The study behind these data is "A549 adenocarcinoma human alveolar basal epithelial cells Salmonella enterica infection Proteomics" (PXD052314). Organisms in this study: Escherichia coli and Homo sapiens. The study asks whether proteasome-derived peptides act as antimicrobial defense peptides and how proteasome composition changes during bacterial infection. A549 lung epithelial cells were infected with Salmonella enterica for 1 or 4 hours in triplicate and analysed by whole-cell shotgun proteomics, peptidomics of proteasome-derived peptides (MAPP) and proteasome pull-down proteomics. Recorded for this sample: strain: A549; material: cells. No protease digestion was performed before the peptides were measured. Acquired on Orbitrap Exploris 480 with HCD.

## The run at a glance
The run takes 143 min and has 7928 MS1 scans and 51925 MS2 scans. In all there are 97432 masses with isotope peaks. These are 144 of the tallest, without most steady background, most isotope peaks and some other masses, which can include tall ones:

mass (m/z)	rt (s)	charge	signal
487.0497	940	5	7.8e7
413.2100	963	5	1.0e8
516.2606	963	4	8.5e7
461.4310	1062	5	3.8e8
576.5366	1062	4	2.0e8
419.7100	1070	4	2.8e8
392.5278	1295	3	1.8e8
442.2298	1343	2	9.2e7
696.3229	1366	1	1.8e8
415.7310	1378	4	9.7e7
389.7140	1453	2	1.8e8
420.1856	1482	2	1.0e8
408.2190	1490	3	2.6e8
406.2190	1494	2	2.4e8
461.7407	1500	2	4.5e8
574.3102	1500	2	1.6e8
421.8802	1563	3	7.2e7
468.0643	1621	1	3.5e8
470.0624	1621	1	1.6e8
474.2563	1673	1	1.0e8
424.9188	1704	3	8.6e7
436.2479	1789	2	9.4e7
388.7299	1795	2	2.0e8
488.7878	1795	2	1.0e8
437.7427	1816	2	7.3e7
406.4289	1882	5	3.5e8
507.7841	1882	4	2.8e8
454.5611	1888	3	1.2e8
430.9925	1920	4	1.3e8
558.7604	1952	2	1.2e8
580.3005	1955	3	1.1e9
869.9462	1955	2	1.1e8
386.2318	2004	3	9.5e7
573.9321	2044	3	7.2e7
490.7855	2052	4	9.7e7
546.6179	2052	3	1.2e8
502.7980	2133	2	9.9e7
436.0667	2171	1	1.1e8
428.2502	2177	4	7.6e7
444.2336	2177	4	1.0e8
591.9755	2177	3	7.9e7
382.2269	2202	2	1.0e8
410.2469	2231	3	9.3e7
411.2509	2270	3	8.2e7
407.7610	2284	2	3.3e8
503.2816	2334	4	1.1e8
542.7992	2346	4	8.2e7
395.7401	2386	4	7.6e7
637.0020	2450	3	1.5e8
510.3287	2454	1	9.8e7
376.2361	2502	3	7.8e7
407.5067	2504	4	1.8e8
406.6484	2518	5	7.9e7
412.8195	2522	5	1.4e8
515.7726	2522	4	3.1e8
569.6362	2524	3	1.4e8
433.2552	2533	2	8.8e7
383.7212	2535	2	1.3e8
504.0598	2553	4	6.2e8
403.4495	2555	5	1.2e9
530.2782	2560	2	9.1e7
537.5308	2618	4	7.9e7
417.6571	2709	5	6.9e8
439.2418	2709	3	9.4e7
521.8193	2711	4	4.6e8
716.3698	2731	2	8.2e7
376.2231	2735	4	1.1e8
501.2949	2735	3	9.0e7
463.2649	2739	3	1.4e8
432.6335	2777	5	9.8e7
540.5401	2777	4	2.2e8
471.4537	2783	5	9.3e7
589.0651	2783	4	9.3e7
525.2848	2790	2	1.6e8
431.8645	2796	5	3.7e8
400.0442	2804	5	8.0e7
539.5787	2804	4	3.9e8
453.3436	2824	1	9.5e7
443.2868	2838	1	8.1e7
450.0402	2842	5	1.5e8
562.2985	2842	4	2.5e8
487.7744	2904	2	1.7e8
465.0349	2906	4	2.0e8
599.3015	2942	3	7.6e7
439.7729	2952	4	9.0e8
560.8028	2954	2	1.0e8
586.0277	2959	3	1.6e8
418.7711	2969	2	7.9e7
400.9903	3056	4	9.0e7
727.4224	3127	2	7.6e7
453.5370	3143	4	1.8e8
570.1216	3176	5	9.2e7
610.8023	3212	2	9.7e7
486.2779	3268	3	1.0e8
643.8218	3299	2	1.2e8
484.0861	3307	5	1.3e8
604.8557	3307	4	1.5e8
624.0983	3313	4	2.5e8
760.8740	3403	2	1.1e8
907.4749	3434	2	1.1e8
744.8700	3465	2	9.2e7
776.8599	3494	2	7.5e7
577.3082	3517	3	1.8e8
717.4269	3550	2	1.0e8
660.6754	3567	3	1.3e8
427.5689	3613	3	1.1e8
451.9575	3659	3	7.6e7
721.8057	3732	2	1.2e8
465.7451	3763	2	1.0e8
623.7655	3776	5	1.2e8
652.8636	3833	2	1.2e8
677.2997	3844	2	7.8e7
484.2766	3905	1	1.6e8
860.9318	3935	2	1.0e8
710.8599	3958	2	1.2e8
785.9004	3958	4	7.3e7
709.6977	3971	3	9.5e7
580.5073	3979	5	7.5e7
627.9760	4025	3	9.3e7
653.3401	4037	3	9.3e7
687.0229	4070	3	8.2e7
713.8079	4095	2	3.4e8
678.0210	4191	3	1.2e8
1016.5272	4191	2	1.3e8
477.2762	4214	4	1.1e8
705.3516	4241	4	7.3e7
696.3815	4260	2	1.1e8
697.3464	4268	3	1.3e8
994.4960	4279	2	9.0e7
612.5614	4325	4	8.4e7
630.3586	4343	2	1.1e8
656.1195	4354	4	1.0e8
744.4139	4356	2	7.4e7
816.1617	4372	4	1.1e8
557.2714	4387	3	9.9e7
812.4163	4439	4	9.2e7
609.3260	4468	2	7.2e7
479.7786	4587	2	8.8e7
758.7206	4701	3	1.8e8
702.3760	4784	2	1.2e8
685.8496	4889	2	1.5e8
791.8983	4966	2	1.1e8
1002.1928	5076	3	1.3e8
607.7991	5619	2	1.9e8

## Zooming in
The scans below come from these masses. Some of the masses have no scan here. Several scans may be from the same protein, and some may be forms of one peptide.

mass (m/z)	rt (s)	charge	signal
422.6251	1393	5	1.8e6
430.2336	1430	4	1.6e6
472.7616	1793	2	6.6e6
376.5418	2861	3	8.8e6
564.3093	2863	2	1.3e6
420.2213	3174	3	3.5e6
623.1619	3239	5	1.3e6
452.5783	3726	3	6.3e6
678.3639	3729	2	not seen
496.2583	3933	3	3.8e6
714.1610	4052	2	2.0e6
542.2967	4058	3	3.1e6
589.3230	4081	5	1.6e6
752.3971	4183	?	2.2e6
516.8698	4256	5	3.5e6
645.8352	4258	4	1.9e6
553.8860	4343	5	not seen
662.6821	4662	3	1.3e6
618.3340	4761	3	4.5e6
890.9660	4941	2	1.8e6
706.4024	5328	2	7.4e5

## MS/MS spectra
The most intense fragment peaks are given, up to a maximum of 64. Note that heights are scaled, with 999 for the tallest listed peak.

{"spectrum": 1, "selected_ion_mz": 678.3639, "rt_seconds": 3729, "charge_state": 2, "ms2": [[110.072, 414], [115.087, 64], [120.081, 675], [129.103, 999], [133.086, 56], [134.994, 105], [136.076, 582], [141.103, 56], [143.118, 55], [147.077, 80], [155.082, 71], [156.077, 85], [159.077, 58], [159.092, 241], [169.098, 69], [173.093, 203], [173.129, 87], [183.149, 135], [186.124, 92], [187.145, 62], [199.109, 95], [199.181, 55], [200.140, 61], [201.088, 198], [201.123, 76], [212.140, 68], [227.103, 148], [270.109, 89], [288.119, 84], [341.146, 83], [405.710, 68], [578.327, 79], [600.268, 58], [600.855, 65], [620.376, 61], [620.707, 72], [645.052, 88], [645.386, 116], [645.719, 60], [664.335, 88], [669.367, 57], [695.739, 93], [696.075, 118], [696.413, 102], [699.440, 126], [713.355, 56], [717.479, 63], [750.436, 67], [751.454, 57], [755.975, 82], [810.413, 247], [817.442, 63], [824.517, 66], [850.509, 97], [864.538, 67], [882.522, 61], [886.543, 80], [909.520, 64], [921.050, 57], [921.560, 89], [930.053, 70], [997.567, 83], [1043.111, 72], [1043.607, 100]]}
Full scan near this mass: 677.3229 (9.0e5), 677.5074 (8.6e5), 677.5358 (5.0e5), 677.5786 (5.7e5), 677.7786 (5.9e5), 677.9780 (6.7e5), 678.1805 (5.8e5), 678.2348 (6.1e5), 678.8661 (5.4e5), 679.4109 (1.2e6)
First choice: AESAFSFKKLLD 90%
Peaks accounted for:
  850.51 y7
  997.57 y8 +F
  578.33 y10++ +SA
  201.09 b2 +AE
  288.12 b3 +S
  270.11 b3-H2O
  341.15 b4-H2O
  173.09 a2
  669.37 precursor-H2O++
  120.08 imm. F

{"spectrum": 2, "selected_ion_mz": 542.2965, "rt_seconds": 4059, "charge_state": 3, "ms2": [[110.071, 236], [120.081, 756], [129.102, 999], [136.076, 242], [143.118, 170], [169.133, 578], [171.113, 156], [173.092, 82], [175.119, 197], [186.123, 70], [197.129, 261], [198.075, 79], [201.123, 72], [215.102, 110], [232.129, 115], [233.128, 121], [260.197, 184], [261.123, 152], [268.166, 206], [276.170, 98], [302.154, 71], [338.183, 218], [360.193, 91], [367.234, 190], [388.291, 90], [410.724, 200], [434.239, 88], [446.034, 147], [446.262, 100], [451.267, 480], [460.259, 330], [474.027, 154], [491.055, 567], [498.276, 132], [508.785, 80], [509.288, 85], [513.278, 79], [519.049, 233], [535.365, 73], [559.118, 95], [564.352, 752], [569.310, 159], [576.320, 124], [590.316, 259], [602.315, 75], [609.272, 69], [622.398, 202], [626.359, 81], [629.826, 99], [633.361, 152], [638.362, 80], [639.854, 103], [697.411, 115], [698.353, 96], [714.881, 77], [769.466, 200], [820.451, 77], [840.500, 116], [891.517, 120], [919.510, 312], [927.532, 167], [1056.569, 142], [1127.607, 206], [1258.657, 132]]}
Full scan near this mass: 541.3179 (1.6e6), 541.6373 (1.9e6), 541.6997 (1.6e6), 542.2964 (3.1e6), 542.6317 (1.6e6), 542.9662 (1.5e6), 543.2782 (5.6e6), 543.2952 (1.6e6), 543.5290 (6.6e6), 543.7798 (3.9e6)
First choice: PVAVMAESAFSFKKL 99%
Peaks accounted for:
  260.20 y2 +KL
  388.29 y3 +K
  535.37 y4 +F
  622.40 y5 +S
  769.47 y6 +F
  840.50 y7 +A
  927.53 y8 +S
  1056.57 y9 +E
  1127.61 y10 +A
  1258.66 y11 +M
  629.83 y11++
  714.88 y13++ +AV
  197.13 b2 +PV
  268.17 b3 +A
  367.23 b4 +V
  498.28 b5 +M
  569.31 b6 +A
  698.35 b7 +E
  169.13 a2
  302.15 int AVM
  120.08 imm. F

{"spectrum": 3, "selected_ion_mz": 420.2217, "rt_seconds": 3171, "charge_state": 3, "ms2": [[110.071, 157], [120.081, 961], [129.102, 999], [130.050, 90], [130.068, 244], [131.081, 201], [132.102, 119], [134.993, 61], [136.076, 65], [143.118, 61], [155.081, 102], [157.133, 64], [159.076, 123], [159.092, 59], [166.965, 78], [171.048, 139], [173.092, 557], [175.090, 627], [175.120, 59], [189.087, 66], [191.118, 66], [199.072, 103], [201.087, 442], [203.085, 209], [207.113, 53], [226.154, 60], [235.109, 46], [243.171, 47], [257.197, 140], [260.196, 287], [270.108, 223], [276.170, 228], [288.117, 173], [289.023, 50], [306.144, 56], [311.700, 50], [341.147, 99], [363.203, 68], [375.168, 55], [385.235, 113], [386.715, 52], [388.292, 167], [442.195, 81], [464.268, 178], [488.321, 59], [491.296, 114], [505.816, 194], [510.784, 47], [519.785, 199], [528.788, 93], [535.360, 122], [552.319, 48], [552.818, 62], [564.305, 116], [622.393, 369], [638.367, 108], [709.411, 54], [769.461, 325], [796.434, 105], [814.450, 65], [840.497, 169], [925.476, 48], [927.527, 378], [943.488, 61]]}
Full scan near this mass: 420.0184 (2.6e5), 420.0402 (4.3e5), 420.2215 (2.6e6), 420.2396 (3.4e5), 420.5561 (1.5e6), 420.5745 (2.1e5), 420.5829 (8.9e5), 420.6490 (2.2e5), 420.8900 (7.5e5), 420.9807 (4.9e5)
Against scan 2, the neutral mass is about 366.22 Da lighter. The peaks in common include scan 2's y2, y3, y4, y5, y6, y7 and y8. Moved by the same mass: scan 2's b6 to 203.09 (b2 here).
First choice: MAESAFSFKKL 99%
Peaks accounted for:
  132.10 y1 +L
  260.20 y2 +K
  388.29 y3 +K
  535.36 y4 +F
  622.39 y5 +S
  311.70 y5++
  769.46 y6 +F
  385.24 y6++
  840.50 y7 +A
  927.53 y8 +S
  464.27 y8++
  528.79 y9++ +E
  564.31 y10++ +A
  203.09 b2 +MA
  243.17 y2-NH3
  519.79 y9-H2O++
  175.09 a2
  131.08 int SA-CO
  159.08 int SA
  173.09 int AE-CO
  201.09 int AE
  207.11 int FS-CO
  235.11 int FS
  257.20 int KK
  270.11 int AES-H2O
  276.17 int FK
  288.12 int AES
  306.14 int SAF
  363.20 int SFK
  491.30 int SFKK
  120.08 imm. F

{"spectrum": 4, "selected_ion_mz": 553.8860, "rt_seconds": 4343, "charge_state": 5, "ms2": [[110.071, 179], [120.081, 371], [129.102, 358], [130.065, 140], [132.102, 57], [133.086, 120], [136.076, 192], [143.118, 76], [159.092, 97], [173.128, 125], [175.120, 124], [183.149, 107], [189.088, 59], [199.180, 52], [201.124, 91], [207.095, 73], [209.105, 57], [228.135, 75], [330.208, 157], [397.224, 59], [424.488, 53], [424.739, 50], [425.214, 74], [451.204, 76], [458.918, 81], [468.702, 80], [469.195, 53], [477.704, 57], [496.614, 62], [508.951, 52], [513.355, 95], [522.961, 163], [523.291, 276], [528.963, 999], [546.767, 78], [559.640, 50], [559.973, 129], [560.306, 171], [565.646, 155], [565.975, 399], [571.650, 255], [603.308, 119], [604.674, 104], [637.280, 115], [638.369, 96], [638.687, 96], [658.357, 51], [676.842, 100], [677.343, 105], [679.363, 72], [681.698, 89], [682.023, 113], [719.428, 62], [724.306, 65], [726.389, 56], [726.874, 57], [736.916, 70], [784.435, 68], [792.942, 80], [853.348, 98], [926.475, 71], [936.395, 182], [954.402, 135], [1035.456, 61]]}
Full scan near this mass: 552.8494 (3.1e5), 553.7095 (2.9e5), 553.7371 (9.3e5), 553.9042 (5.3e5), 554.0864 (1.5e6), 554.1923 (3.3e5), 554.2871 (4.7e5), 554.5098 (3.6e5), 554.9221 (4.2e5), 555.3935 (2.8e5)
First choice: NAHQWSETVQPIMEALRDATRRR 99%
Peaks accounted for:
  175.12 y1 +R
  330.21 y5++
  458.92 y11+++
  496.61 y12+++ +I
  792.94 y13++ +P
  528.96 y13+++
  571.65 y14+++ +Q
  604.67 y15+++ +V
  451.20 b4
  637.28 b5 +W
  724.31 b6 +S
  853.35 b7 +E
  954.40 b8 +T
  477.70 b8++
  679.36 y11-NH3++
  784.44 y13-NH3++
  936.40 b8-H2O
  468.70 b8-H2O++
  469.20 b8-NH3++
  1035.46 b9-H2O
  110.07 imm. H
  159.09 imm. W

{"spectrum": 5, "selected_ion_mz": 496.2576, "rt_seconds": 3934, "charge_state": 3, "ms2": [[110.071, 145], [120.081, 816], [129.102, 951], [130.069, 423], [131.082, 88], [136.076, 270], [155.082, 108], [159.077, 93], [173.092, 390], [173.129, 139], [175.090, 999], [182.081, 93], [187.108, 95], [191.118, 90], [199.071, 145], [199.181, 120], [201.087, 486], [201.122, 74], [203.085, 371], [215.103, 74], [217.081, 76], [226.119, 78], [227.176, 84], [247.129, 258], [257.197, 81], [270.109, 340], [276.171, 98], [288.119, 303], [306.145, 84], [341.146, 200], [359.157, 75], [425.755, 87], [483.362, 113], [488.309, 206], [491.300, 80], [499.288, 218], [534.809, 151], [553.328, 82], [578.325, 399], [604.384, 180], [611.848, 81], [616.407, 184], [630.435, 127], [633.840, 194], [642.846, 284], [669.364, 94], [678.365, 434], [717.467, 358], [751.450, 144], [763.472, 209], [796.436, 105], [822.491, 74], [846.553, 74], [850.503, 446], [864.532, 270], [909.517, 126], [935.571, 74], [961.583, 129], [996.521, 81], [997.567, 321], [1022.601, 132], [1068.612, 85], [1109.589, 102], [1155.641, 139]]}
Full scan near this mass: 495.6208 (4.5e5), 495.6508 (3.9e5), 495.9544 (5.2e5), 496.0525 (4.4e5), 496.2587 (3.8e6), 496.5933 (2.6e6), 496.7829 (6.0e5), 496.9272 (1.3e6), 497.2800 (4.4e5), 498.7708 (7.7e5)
Against scan 1, the neutral mass is about 131.04 Da heavier. Shared peaks include scan 1's y7, y8 and y10++.
First choice: MAESAFSFKKLLD 99%
Peaks accounted for:
  247.13 y2 +LD
  488.31 y4 +KL
  616.41 y5 +K
  763.47 y6 +F
  850.50 y7 +S
  425.76 y7++
  997.57 y8 +F
  499.29 y8++
  1068.61 y9 +A
  534.81 y9++
  1155.64 y10 +S
  578.33 y10++
  642.85 y11++ +E
  678.37 y12++ +A
  203.09 b2 +MA
  633.84 y11-H2O++
  669.36 y12-H2O++
  175.09 a2
  131.08 int SA-CO
  159.08 int SA
  173.09 int AE-CO
  199.07 int ES-H2O
  199.18 int LL-CO
  201.09 int AE
  217.08 int ES
  227.18 int LL
  257.20 int KK
  270.11 int AES-H2O
  276.17 int FK
  288.12 int AES
  306.15 int SAF
  359.16 int AESA
  483.36 int KKLL
  491.30 int SFKK
  120.08 imm. F

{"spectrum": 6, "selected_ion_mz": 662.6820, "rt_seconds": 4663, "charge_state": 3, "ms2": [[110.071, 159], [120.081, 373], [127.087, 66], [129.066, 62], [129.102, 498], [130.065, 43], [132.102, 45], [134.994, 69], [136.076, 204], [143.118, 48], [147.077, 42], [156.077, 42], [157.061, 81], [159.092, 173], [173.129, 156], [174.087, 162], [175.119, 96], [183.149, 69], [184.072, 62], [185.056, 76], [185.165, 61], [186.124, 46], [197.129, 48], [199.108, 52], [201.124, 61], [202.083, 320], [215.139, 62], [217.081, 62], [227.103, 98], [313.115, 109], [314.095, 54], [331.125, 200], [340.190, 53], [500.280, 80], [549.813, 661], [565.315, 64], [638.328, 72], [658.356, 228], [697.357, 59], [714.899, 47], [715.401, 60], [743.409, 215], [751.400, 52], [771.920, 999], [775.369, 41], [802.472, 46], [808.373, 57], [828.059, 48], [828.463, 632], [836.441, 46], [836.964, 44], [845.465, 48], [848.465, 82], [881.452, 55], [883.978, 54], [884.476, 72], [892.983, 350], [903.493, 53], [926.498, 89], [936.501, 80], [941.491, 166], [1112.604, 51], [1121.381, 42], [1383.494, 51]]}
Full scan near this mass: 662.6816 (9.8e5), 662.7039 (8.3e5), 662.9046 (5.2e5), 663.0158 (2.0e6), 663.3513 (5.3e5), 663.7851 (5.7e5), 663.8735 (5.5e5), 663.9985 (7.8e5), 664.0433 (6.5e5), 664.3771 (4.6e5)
First choice: NSELGGIWSVGQRIWQR 99%
Peaks accounted for:
  175.12 y1 +R
  565.32 y9++
  658.36 y10++ +W
  714.90 y11++ +I
  743.41 y12++ +G
  771.92 y13++ +G
  828.46 y14++ +L
  892.98 y15++ +E
  936.50 y16++ +S
  202.08 b2 +NS
  331.13 b3 +E
  926.50 y7-NH3
  1112.60 y9-NH3
  883.98 y15-H2O++
  884.48 y15-NH3++
  184.07 b2-H2O
  185.06 b2-NH3
  313.12 b3-H2O
  314.10 b3-NH3
  174.09 a2
  217.08 int SE
  159.09 imm. W
  715.40 y11++ isotope

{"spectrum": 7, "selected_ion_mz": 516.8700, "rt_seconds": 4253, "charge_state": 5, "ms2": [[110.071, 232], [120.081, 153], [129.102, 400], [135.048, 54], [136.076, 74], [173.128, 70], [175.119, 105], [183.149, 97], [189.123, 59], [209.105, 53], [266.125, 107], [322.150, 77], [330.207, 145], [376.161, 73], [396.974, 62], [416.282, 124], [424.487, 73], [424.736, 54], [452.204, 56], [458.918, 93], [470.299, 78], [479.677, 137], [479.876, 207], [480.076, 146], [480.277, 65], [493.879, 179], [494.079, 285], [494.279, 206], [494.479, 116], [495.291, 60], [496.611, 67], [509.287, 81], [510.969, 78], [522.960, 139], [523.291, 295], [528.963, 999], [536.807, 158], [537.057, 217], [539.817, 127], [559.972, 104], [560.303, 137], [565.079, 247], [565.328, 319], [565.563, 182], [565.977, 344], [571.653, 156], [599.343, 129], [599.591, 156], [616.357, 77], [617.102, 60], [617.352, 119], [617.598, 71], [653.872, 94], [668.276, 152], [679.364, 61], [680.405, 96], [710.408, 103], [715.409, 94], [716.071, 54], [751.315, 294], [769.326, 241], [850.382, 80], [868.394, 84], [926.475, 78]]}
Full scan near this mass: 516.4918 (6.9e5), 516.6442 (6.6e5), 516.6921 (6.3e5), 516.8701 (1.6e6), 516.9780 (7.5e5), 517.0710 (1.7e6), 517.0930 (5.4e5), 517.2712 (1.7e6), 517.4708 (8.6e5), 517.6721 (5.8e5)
Relative to scan 4, the neutral mass is about 185.08 Da lighter. Recurring here: that scan's y1, y5++, y11+++, y12+++, y13+++ and y14+++. Moved by the same mass: that scan's b4 to 266.13 (b2 here), b5 to 452.20 (b3 here), b7 to 668.28 (b5 here), b8 to 769.33 (b6 here).
First choice: HQWSETVQPIMEALRDATRRR 99%
Peaks accounted for:
  175.12 y1 +R
  330.21 y5++
  458.92 y11+++
  496.61 y12+++ +I
  528.96 y13+++ +P
  571.65 y14+++ +Q
  266.13 b2 +HQ
  452.20 b3 +W
  668.28 b5 +SE
  769.33 b6 +T
  868.39 b7 +V
  470.30 y3-NH3
  679.36 y11-NH3++
  751.32 b6-H2O
  376.16 b6-H2O++
  850.38 b7-H2O
  110.07 imm. H

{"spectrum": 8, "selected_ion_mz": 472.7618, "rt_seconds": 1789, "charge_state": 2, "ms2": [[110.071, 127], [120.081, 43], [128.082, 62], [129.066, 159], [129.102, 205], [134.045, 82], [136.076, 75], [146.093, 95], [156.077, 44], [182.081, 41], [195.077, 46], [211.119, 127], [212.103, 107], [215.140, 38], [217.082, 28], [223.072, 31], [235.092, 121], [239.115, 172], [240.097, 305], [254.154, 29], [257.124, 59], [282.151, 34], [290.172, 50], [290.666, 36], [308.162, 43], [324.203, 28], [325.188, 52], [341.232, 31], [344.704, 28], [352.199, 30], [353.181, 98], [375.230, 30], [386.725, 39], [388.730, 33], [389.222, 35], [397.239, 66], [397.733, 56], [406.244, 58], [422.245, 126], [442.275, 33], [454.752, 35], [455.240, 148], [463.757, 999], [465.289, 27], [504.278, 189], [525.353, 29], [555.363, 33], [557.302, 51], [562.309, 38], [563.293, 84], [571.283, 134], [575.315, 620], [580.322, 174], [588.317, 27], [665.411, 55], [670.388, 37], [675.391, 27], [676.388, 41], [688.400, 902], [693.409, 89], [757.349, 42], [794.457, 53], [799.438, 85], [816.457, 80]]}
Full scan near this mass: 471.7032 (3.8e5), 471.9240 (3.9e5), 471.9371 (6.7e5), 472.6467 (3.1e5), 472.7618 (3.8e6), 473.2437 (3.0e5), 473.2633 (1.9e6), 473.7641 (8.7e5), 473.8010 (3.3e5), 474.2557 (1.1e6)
First choice: QQLARLTD 99%
Peaks accounted for:
  134.05 y1 +D
  235.09 y2 +T
  504.28 y4 +RL
  575.32 y5 +A
  688.40 y6 +L
  344.70 y6++
  816.46 y7 +Q
  257.12 b2 +QQ
  406.24 b7++
  217.08 y2-H2O
  557.30 y5-H2O
  670.39 y6-H2O
  799.44 y7-NH3
  239.12 b2-H2O
  240.10 b2-NH3
  352.20 b3-H2O
  353.18 b3-NH3
  580.32 b5-NH3
  290.17 b5-H2O++
  290.67 b5-NH3++
  693.41 b6-NH3
  794.46 b7-NH3
  397.24 b7-H2O++
  397.73 b7-NH3++
  463.76 precursor-H2O++
  215.14 int LT
  341.23 int LAR
  442.28 int ARLT

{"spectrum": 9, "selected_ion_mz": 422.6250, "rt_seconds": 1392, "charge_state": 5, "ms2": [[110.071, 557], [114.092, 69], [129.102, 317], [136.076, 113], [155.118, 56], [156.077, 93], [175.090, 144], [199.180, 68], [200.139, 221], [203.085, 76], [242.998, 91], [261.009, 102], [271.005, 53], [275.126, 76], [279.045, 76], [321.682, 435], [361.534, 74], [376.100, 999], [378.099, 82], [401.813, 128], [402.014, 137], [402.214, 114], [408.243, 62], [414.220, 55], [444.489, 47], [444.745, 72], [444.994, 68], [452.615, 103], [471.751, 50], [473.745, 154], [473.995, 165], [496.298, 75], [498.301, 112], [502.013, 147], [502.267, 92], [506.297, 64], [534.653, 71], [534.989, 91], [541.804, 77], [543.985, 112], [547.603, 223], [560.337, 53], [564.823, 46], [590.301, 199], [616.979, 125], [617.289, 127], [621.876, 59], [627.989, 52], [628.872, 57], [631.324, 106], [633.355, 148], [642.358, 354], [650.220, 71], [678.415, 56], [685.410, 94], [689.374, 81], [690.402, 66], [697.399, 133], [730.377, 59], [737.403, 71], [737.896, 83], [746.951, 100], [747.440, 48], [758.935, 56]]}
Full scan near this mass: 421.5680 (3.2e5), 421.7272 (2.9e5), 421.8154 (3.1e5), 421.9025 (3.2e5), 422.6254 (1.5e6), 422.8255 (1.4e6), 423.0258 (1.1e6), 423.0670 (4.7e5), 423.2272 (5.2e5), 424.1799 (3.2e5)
First choice: unknown

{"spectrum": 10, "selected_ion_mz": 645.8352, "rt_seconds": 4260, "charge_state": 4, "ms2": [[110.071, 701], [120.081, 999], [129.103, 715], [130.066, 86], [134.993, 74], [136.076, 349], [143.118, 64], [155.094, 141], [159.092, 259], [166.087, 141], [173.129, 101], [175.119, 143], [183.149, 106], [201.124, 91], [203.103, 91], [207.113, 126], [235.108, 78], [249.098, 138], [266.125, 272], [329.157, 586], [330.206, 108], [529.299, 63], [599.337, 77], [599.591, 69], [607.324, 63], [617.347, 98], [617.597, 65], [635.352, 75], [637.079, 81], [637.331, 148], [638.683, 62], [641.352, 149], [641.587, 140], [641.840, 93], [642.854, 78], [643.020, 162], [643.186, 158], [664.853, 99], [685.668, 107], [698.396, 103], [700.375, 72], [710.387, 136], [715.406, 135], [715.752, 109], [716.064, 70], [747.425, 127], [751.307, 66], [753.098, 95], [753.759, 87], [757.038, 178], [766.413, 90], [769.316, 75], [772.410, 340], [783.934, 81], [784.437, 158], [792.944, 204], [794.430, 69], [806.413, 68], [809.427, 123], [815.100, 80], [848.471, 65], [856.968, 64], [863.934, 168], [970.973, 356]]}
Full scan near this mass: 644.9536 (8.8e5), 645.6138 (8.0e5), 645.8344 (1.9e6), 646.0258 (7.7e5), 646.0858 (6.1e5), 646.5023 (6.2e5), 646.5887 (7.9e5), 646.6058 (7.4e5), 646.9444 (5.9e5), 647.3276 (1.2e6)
The same neutral mass as scan 7, at another charge and at about the same time. Recurring here: scan 7's b2, b6, y1 and y5++.
First choice: HQWSETVQPIMEALRDATRRR 90%
Peaks accounted for:
  175.12 y1 +R
  330.21 y5++
  792.94 y13++
  856.97 y14++ +Q
  710.39 y18+++
  772.41 y19+++ +W
  815.10 y20+++ +Q
  266.13 b2 +HQ
  769.32 b6
  783.93 y13-H2O++
  784.44 y13-NH3++
  848.47 y14-NH3++
  249.10 b2-NH3
  751.31 b6-H2O
  641.59 precursor-NH3++++
  110.07 imm. H
  159.09 imm. W
  641.84 precursor-NH3++++ isotope

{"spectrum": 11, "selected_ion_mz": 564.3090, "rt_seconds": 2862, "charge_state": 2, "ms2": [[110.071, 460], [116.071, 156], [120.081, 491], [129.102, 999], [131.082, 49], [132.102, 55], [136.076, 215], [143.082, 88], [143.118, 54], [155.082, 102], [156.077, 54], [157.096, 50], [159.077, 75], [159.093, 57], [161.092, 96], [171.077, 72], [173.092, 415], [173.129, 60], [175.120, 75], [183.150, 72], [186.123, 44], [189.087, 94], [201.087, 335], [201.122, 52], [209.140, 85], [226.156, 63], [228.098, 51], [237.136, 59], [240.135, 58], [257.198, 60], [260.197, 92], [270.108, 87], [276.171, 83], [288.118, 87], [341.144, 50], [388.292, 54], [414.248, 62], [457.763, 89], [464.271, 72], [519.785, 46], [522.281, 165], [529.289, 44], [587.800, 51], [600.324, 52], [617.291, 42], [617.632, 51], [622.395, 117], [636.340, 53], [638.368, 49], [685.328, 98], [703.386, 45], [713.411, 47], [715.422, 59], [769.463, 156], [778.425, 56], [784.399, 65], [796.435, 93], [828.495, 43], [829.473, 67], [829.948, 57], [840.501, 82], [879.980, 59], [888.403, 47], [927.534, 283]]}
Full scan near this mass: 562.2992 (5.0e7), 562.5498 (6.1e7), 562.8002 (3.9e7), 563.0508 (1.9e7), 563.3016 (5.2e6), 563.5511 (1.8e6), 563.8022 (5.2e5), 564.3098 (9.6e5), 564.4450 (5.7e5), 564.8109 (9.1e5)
Against scan 3, this peptide measures about 131.04 Da lighter. The peaks in common include that scan's y1, y2, y3, y5, y6, y7, y8 and y8++.
First choice: AESAFSFKKL 99%
Peaks accounted for:
  132.10 y1 +L
  260.20 y2 +K
  388.29 y3 +K
  622.40 y5 +SF
  769.46 y6 +F
  840.50 y7 +A
  927.53 y8 +S
  464.27 y8++
  201.09 b2 +AE
  288.12 b3 +S
  519.79 y9-H2O++
  270.11 b3-H2O
  341.14 b4-H2O
  173.09 a2
  120.08 imm. F

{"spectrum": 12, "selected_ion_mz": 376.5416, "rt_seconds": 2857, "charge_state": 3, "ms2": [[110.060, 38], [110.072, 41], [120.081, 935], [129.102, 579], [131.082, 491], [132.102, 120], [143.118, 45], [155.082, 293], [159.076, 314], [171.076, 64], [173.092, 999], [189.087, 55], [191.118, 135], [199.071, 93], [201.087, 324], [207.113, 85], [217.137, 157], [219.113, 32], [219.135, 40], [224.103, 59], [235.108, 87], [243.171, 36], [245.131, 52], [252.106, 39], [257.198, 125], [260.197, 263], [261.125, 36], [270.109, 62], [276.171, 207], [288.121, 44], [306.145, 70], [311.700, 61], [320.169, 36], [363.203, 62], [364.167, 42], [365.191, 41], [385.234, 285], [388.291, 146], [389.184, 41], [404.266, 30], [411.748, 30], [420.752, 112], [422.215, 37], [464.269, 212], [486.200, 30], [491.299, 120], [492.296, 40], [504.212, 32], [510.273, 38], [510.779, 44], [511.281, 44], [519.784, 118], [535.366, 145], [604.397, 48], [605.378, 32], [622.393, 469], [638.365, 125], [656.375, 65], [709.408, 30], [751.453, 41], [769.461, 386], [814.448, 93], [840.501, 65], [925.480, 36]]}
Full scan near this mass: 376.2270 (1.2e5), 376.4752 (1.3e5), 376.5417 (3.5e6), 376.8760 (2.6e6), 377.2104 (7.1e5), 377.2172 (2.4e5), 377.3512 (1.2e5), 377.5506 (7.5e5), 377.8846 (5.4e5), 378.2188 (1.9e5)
The same neutral mass as scan 11, in a different charge state and at about the same time. Recurring here: scan 11's b3, y1, y2, y3, y5, y6, y7 and y8++.
First choice: AESAFSFKKL 99%
Peaks accounted for:
  132.10 y1 +L
  260.20 y2 +K
  388.29 y3 +K
  535.37 y4 +F
  622.39 y5 +S
  311.70 y5++
  769.46 y6 +F
  385.23 y6++
  840.50 y7 +A
  420.75 y7++
  464.27 y8++ +S
  201.09 b2 +AE
  288.12 b3 +S
  243.17 y2-NH3
  751.45 y6-H2O
  411.75 y7-H2O++
  519.78 y9-H2O++
  270.11 b3-H2O
  173.09 a2
  131.08 int SA-CO
  159.08 int SA
  191.12 int AF-CO
  207.11 int FS-CO
  219.11 int AF
  235.11 int FS
  257.20 int KK
  276.17 int FK
  306.15 int SAF
  363.20 int SFK
  404.27 int FKK
  491.30 int SFKK
  510.27 int FSFK
  120.08 imm. F

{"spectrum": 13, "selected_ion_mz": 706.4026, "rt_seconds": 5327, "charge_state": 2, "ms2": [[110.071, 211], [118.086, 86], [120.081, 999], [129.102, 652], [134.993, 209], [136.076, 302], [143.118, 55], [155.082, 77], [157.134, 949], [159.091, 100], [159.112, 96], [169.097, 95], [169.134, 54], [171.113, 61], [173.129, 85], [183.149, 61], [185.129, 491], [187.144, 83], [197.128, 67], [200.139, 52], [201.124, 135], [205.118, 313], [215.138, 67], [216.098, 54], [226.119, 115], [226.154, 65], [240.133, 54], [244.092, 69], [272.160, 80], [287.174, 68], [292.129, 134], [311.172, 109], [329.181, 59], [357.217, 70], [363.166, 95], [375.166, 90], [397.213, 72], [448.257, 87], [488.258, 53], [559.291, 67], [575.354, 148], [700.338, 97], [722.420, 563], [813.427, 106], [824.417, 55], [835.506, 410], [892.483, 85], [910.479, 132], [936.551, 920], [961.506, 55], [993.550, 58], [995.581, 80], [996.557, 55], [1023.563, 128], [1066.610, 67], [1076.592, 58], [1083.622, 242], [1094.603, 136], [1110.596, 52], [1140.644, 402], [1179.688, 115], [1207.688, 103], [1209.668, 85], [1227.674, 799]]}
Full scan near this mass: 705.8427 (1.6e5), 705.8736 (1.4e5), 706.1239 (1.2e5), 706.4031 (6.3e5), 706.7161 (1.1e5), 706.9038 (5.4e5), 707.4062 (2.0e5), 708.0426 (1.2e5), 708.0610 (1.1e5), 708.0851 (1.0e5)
First choice: ALSGFTIFRTISV 99%
Peaks accounted for:
  118.09 y1 +V
  205.12 y2 +S
  575.35 y5 +RTI
  722.42 y6 +F
  835.51 y7 +I
  936.55 y8 +T
  1083.62 y9 +F
  1140.64 y10 +G
  1227.67 y11 +S
  185.13 b2 +AL
  272.16 b3 +S
  329.18 b4 +G
  993.55 b9
  1094.60 b10 +T
  1207.69 b11 +I
  1209.67 y11-H2O
  311.17 b4-H2O
  559.29 b6-H2O
  1076.59 b10-H2O
  157.13 a2
  1066.61 a10
  1179.69 a11
  173.13 int LS-CO
  187.14 int TI-CO
  197.13 int TI-H2O
  201.12 int LS
  215.14 int TI
  292.13 int SGF
  120.08 imm. F

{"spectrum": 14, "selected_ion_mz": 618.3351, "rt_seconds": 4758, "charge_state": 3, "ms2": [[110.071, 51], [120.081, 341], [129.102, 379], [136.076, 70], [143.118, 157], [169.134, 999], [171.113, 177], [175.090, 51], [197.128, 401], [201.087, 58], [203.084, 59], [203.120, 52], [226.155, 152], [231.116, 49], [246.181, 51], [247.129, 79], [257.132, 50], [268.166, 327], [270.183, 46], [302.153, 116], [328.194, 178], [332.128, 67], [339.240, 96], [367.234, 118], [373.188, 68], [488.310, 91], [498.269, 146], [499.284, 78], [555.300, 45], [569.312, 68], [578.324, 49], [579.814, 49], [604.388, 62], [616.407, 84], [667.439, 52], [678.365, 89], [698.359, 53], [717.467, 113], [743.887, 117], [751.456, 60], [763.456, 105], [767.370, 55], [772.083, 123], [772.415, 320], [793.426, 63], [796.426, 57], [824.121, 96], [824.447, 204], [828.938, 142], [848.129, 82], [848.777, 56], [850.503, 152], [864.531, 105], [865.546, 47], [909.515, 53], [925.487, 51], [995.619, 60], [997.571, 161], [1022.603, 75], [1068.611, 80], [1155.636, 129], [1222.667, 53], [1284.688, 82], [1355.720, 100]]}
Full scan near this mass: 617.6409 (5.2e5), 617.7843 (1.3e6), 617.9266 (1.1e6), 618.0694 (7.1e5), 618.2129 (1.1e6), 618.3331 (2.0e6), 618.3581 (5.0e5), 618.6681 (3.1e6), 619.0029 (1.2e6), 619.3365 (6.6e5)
Compared with scan 2, this peptide measures about 228.12 Da heavier. The peaks in common include scan 2's b2, b3, b4, b6 and b7. Moved by the same mass: that scan's y2 to 488.31 (y4 here), y3 to 616.41 (y5 here), y5 to 850.50 (y7 here), y6 to 997.57 (y8 here), y7 to 1068.61 (y9 here).
First choice: PVAVMAESAFSFKKLLD 99%
Peaks accounted for:
  247.13 y2 +LD
  488.31 y4 +KL
  616.41 y5 +K
  850.50 y7 +SF
  997.57 y8 +F
  499.28 y8++
  1068.61 y9 +A
  1155.64 y10 +S
  578.32 y10++
  1284.69 y11 +E
  1355.72 y12 +A
  678.37 y12++
  743.89 y13++ +M
  793.43 y14++ +V
  828.94 y15++ +A
  197.13 b2 +PV
  268.17 b3 +A
  367.23 b4 +V
  569.31 b6 +MA
  698.36 b7 +E
  767.37 b8-H2O
  169.13 a2
  339.24 a4
  143.12 int VA-CO
  171.11 int VA
  175.09 int MA-CO
  201.09 int AE
  203.08 int MA
  203.12 int VM-CO
  231.12 int VM
  270.18 int VAV
  302.15 int AVM
  332.13 int MAE
  373.19 int AVMA
  120.08 imm. F

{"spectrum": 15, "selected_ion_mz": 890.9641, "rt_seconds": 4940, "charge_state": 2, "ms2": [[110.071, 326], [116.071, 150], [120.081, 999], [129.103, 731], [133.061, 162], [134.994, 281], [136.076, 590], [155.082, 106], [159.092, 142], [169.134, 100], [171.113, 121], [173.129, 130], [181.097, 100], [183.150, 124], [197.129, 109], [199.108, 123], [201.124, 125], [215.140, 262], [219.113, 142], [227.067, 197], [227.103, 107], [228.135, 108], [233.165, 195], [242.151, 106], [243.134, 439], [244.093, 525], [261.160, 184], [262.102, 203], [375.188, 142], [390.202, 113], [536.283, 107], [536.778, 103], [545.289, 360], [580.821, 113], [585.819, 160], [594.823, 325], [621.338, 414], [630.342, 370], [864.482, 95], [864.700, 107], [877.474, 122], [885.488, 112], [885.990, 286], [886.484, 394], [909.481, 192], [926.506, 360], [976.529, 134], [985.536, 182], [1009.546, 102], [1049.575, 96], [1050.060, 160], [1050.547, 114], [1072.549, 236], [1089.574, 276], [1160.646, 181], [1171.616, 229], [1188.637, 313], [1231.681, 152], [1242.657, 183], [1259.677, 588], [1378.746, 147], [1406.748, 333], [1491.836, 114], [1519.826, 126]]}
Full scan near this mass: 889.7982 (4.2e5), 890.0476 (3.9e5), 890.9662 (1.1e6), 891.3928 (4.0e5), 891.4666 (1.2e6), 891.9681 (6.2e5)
First choice: QQLARLTDYVAFLEN 95%
Peaks accounted for:
  133.06 y1 +N
  262.10 y2 +E
  375.19 y3 +L
  926.51 b8
  1089.57 b9 +Y
  545.29 b9++
  1188.64 b10 +V
  594.82 b10++
  1259.68 b11 +A
  630.34 b11++
  1406.75 b12 +F
  1519.83 b13 +L
  244.09 y2-H2O
  909.48 b8-NH3
  1072.55 b9-NH3
  536.28 b9-H2O++
  536.78 b9-NH3++
  1171.62 b10-NH3
  585.82 b10-H2O++
  1242.66 b11-NH3
  621.34 b11-H2O++
  1160.65 a10
  1231.68 a11
  1378.75 a12
  1491.84 a13
  171.11 int VA
  197.13 int LT-H2O
  215.14 int LT
  219.11 int AF
  233.17 int FL-CO
  242.15 int QL
  243.13 int LE
  261.16 int FL
  390.20 int FLE
  120.08 imm. F
  136.08 imm. Y

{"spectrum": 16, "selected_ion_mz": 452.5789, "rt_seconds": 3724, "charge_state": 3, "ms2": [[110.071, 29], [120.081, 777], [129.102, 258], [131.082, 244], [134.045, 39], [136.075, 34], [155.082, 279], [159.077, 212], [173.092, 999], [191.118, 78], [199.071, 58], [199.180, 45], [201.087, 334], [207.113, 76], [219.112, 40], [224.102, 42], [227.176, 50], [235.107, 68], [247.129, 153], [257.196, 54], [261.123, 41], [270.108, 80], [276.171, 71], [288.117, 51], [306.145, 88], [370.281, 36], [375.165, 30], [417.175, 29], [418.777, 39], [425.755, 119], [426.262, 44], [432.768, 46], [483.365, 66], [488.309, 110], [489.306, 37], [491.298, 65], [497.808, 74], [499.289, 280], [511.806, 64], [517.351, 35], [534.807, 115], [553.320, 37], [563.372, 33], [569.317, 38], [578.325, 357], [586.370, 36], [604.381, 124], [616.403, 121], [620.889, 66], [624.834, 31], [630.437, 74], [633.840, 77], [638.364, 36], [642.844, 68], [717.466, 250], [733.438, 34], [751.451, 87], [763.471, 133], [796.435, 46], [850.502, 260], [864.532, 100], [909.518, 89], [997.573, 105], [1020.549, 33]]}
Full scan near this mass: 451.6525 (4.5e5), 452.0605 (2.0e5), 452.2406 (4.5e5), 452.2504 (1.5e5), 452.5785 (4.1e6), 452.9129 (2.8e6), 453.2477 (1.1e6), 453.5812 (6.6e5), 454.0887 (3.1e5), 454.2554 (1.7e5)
Same neutral mass as scan 1, at another charge and at about the same time. Recurring here: that scan's b2, b3, y7, y8 and y10++.
First choice: AESAFSFKKLLD 99%
Peaks accounted for:
  134.05 y1 +D
  247.13 y2 +L
  488.31 y4 +KL
  616.40 y5 +K
  763.47 y6 +F
  850.50 y7 +S
  425.76 y7++
  997.57 y8 +F
  499.29 y8++
  534.81 y9++ +A
  578.33 y10++ +S
  642.84 y11++ +E
  201.09 b2 +AE
  288.12 b3 +S
  569.32 y10-H2O++
  633.84 y11-H2O++
  270.11 b3-H2O
  173.09 a2
  131.08 int SA-CO
  159.08 int SA
  191.12 int AF-CO
  199.18 int LL-CO
  207.11 int FS-CO
  219.11 int AF
  227.18 int LL
  235.11 int FS
  257.20 int KK
  276.17 int FK
  306.15 int SAF
  370.28 int KKL
  483.37 int KKLL
  491.30 int SFKK
  517.35 int FKKL
  120.08 imm. F

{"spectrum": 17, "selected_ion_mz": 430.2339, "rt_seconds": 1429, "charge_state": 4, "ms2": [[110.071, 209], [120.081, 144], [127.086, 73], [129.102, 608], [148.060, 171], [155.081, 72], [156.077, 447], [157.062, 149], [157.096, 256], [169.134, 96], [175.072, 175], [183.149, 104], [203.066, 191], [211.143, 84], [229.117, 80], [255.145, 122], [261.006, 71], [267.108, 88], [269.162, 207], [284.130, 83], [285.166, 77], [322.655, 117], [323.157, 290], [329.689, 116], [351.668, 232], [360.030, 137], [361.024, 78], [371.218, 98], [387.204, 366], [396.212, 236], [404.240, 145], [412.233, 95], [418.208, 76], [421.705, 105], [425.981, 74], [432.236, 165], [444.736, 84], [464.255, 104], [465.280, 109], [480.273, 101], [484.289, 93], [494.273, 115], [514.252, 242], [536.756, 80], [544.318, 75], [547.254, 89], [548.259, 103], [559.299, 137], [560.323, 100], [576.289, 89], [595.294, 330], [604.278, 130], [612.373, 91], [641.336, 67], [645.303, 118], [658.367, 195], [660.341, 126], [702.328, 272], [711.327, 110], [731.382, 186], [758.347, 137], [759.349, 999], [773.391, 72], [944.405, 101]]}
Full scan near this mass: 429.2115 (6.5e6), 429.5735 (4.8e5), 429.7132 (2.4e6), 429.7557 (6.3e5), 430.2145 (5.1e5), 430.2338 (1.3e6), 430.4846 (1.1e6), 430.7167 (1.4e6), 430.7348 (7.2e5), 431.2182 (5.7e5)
First choice: RQFKSGSPVATFKQH 99%
Peaks accounted for:
  156.08 y1 +H
  284.13 y2 +Q
  412.23 y3 +K
  559.30 y4 +F
  660.34 y5 +T
  731.38 y6 +A
  464.26 y8++ +PV
  285.17 b2 +RQ
  432.24 b3 +F
  560.32 b4 +K
  396.21 b7++ +SGS
  444.74 b8++ +P
  494.27 b9++ +V
  267.11 y2-NH3
  773.39 b7-H2O
  387.20 b7-H2O++
  404.24 a3
  425.98 precursor-NH3++++
  110.07 imm. H
  120.08 imm. F

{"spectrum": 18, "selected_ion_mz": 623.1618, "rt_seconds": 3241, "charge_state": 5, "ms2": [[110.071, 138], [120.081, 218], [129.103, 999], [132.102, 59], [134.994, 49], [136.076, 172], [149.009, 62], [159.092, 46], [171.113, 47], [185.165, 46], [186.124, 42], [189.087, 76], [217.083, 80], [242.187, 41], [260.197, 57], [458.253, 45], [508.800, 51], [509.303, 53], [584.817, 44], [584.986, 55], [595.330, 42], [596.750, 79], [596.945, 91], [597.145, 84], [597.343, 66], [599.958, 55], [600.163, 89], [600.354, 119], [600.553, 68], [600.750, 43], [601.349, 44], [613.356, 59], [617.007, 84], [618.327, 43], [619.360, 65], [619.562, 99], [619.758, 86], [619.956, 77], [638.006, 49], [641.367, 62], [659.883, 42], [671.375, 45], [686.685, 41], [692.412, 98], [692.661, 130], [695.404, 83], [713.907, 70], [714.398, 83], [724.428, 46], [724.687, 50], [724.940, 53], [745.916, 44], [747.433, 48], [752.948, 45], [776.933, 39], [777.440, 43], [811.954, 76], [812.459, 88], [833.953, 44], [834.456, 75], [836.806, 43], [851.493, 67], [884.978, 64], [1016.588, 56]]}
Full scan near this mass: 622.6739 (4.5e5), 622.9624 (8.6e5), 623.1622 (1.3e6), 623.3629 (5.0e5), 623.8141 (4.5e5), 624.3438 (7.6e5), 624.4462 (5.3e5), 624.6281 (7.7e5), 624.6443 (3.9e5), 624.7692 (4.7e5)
First choice: unassigned

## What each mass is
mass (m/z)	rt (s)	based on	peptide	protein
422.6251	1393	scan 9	no label	-
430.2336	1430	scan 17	RQFKSGSPVATFKQH	GRWD1
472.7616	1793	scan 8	QQLARLTD	COPS8
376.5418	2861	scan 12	AESAFSFKKL	COPS8
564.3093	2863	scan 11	AESAFSFKKL	COPS8
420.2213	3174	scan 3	MAESAFSFKKL	COPS8
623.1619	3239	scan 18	no label	-
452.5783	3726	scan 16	AESAFSFKKLLD	COPS8
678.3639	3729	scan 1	AESAFSFKKLLD	COPS8
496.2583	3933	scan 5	MAESAFSFKKLLD	COPS8
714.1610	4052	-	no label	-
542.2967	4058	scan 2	PVAVMAESAFSFKKL	COPS8
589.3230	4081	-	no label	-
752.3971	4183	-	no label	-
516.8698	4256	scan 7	HQWSETVQPIMEALRDATRRR	COPS8
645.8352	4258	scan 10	HQWSETVQPIMEALRDATRRR	COPS8
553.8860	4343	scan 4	NAHQWSETVQPIMEALRDATRRR	COPS8
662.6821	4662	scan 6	NSELGGIWSVGQRIWQR	COPS8
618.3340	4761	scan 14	PVAVMAESAFSFKKLLD	COPS8
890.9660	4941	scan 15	QQLARLTDYVAFLEN	COPS8
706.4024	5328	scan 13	ALSGFTIFRTISV	GRWD1

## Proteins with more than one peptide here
- Scans 1, 2, 3, 4, 5, 6, 7, 8, 10, 11, 12, 14, 15 and 16: 11 peptides of COP9 signalosome complex subunit 8 (COPS8, Q99627). These scans cover residues 2-18, 68-84, 94-116 and 195-209 of its 209 residues.
- Scans 13 and 17: 2 peptides of Glutamate-rich WD repeat-containing protein 1 (GRWD1, Q9BQ67). These scans cover residues 338-352 and 434-446 of its 446 residues.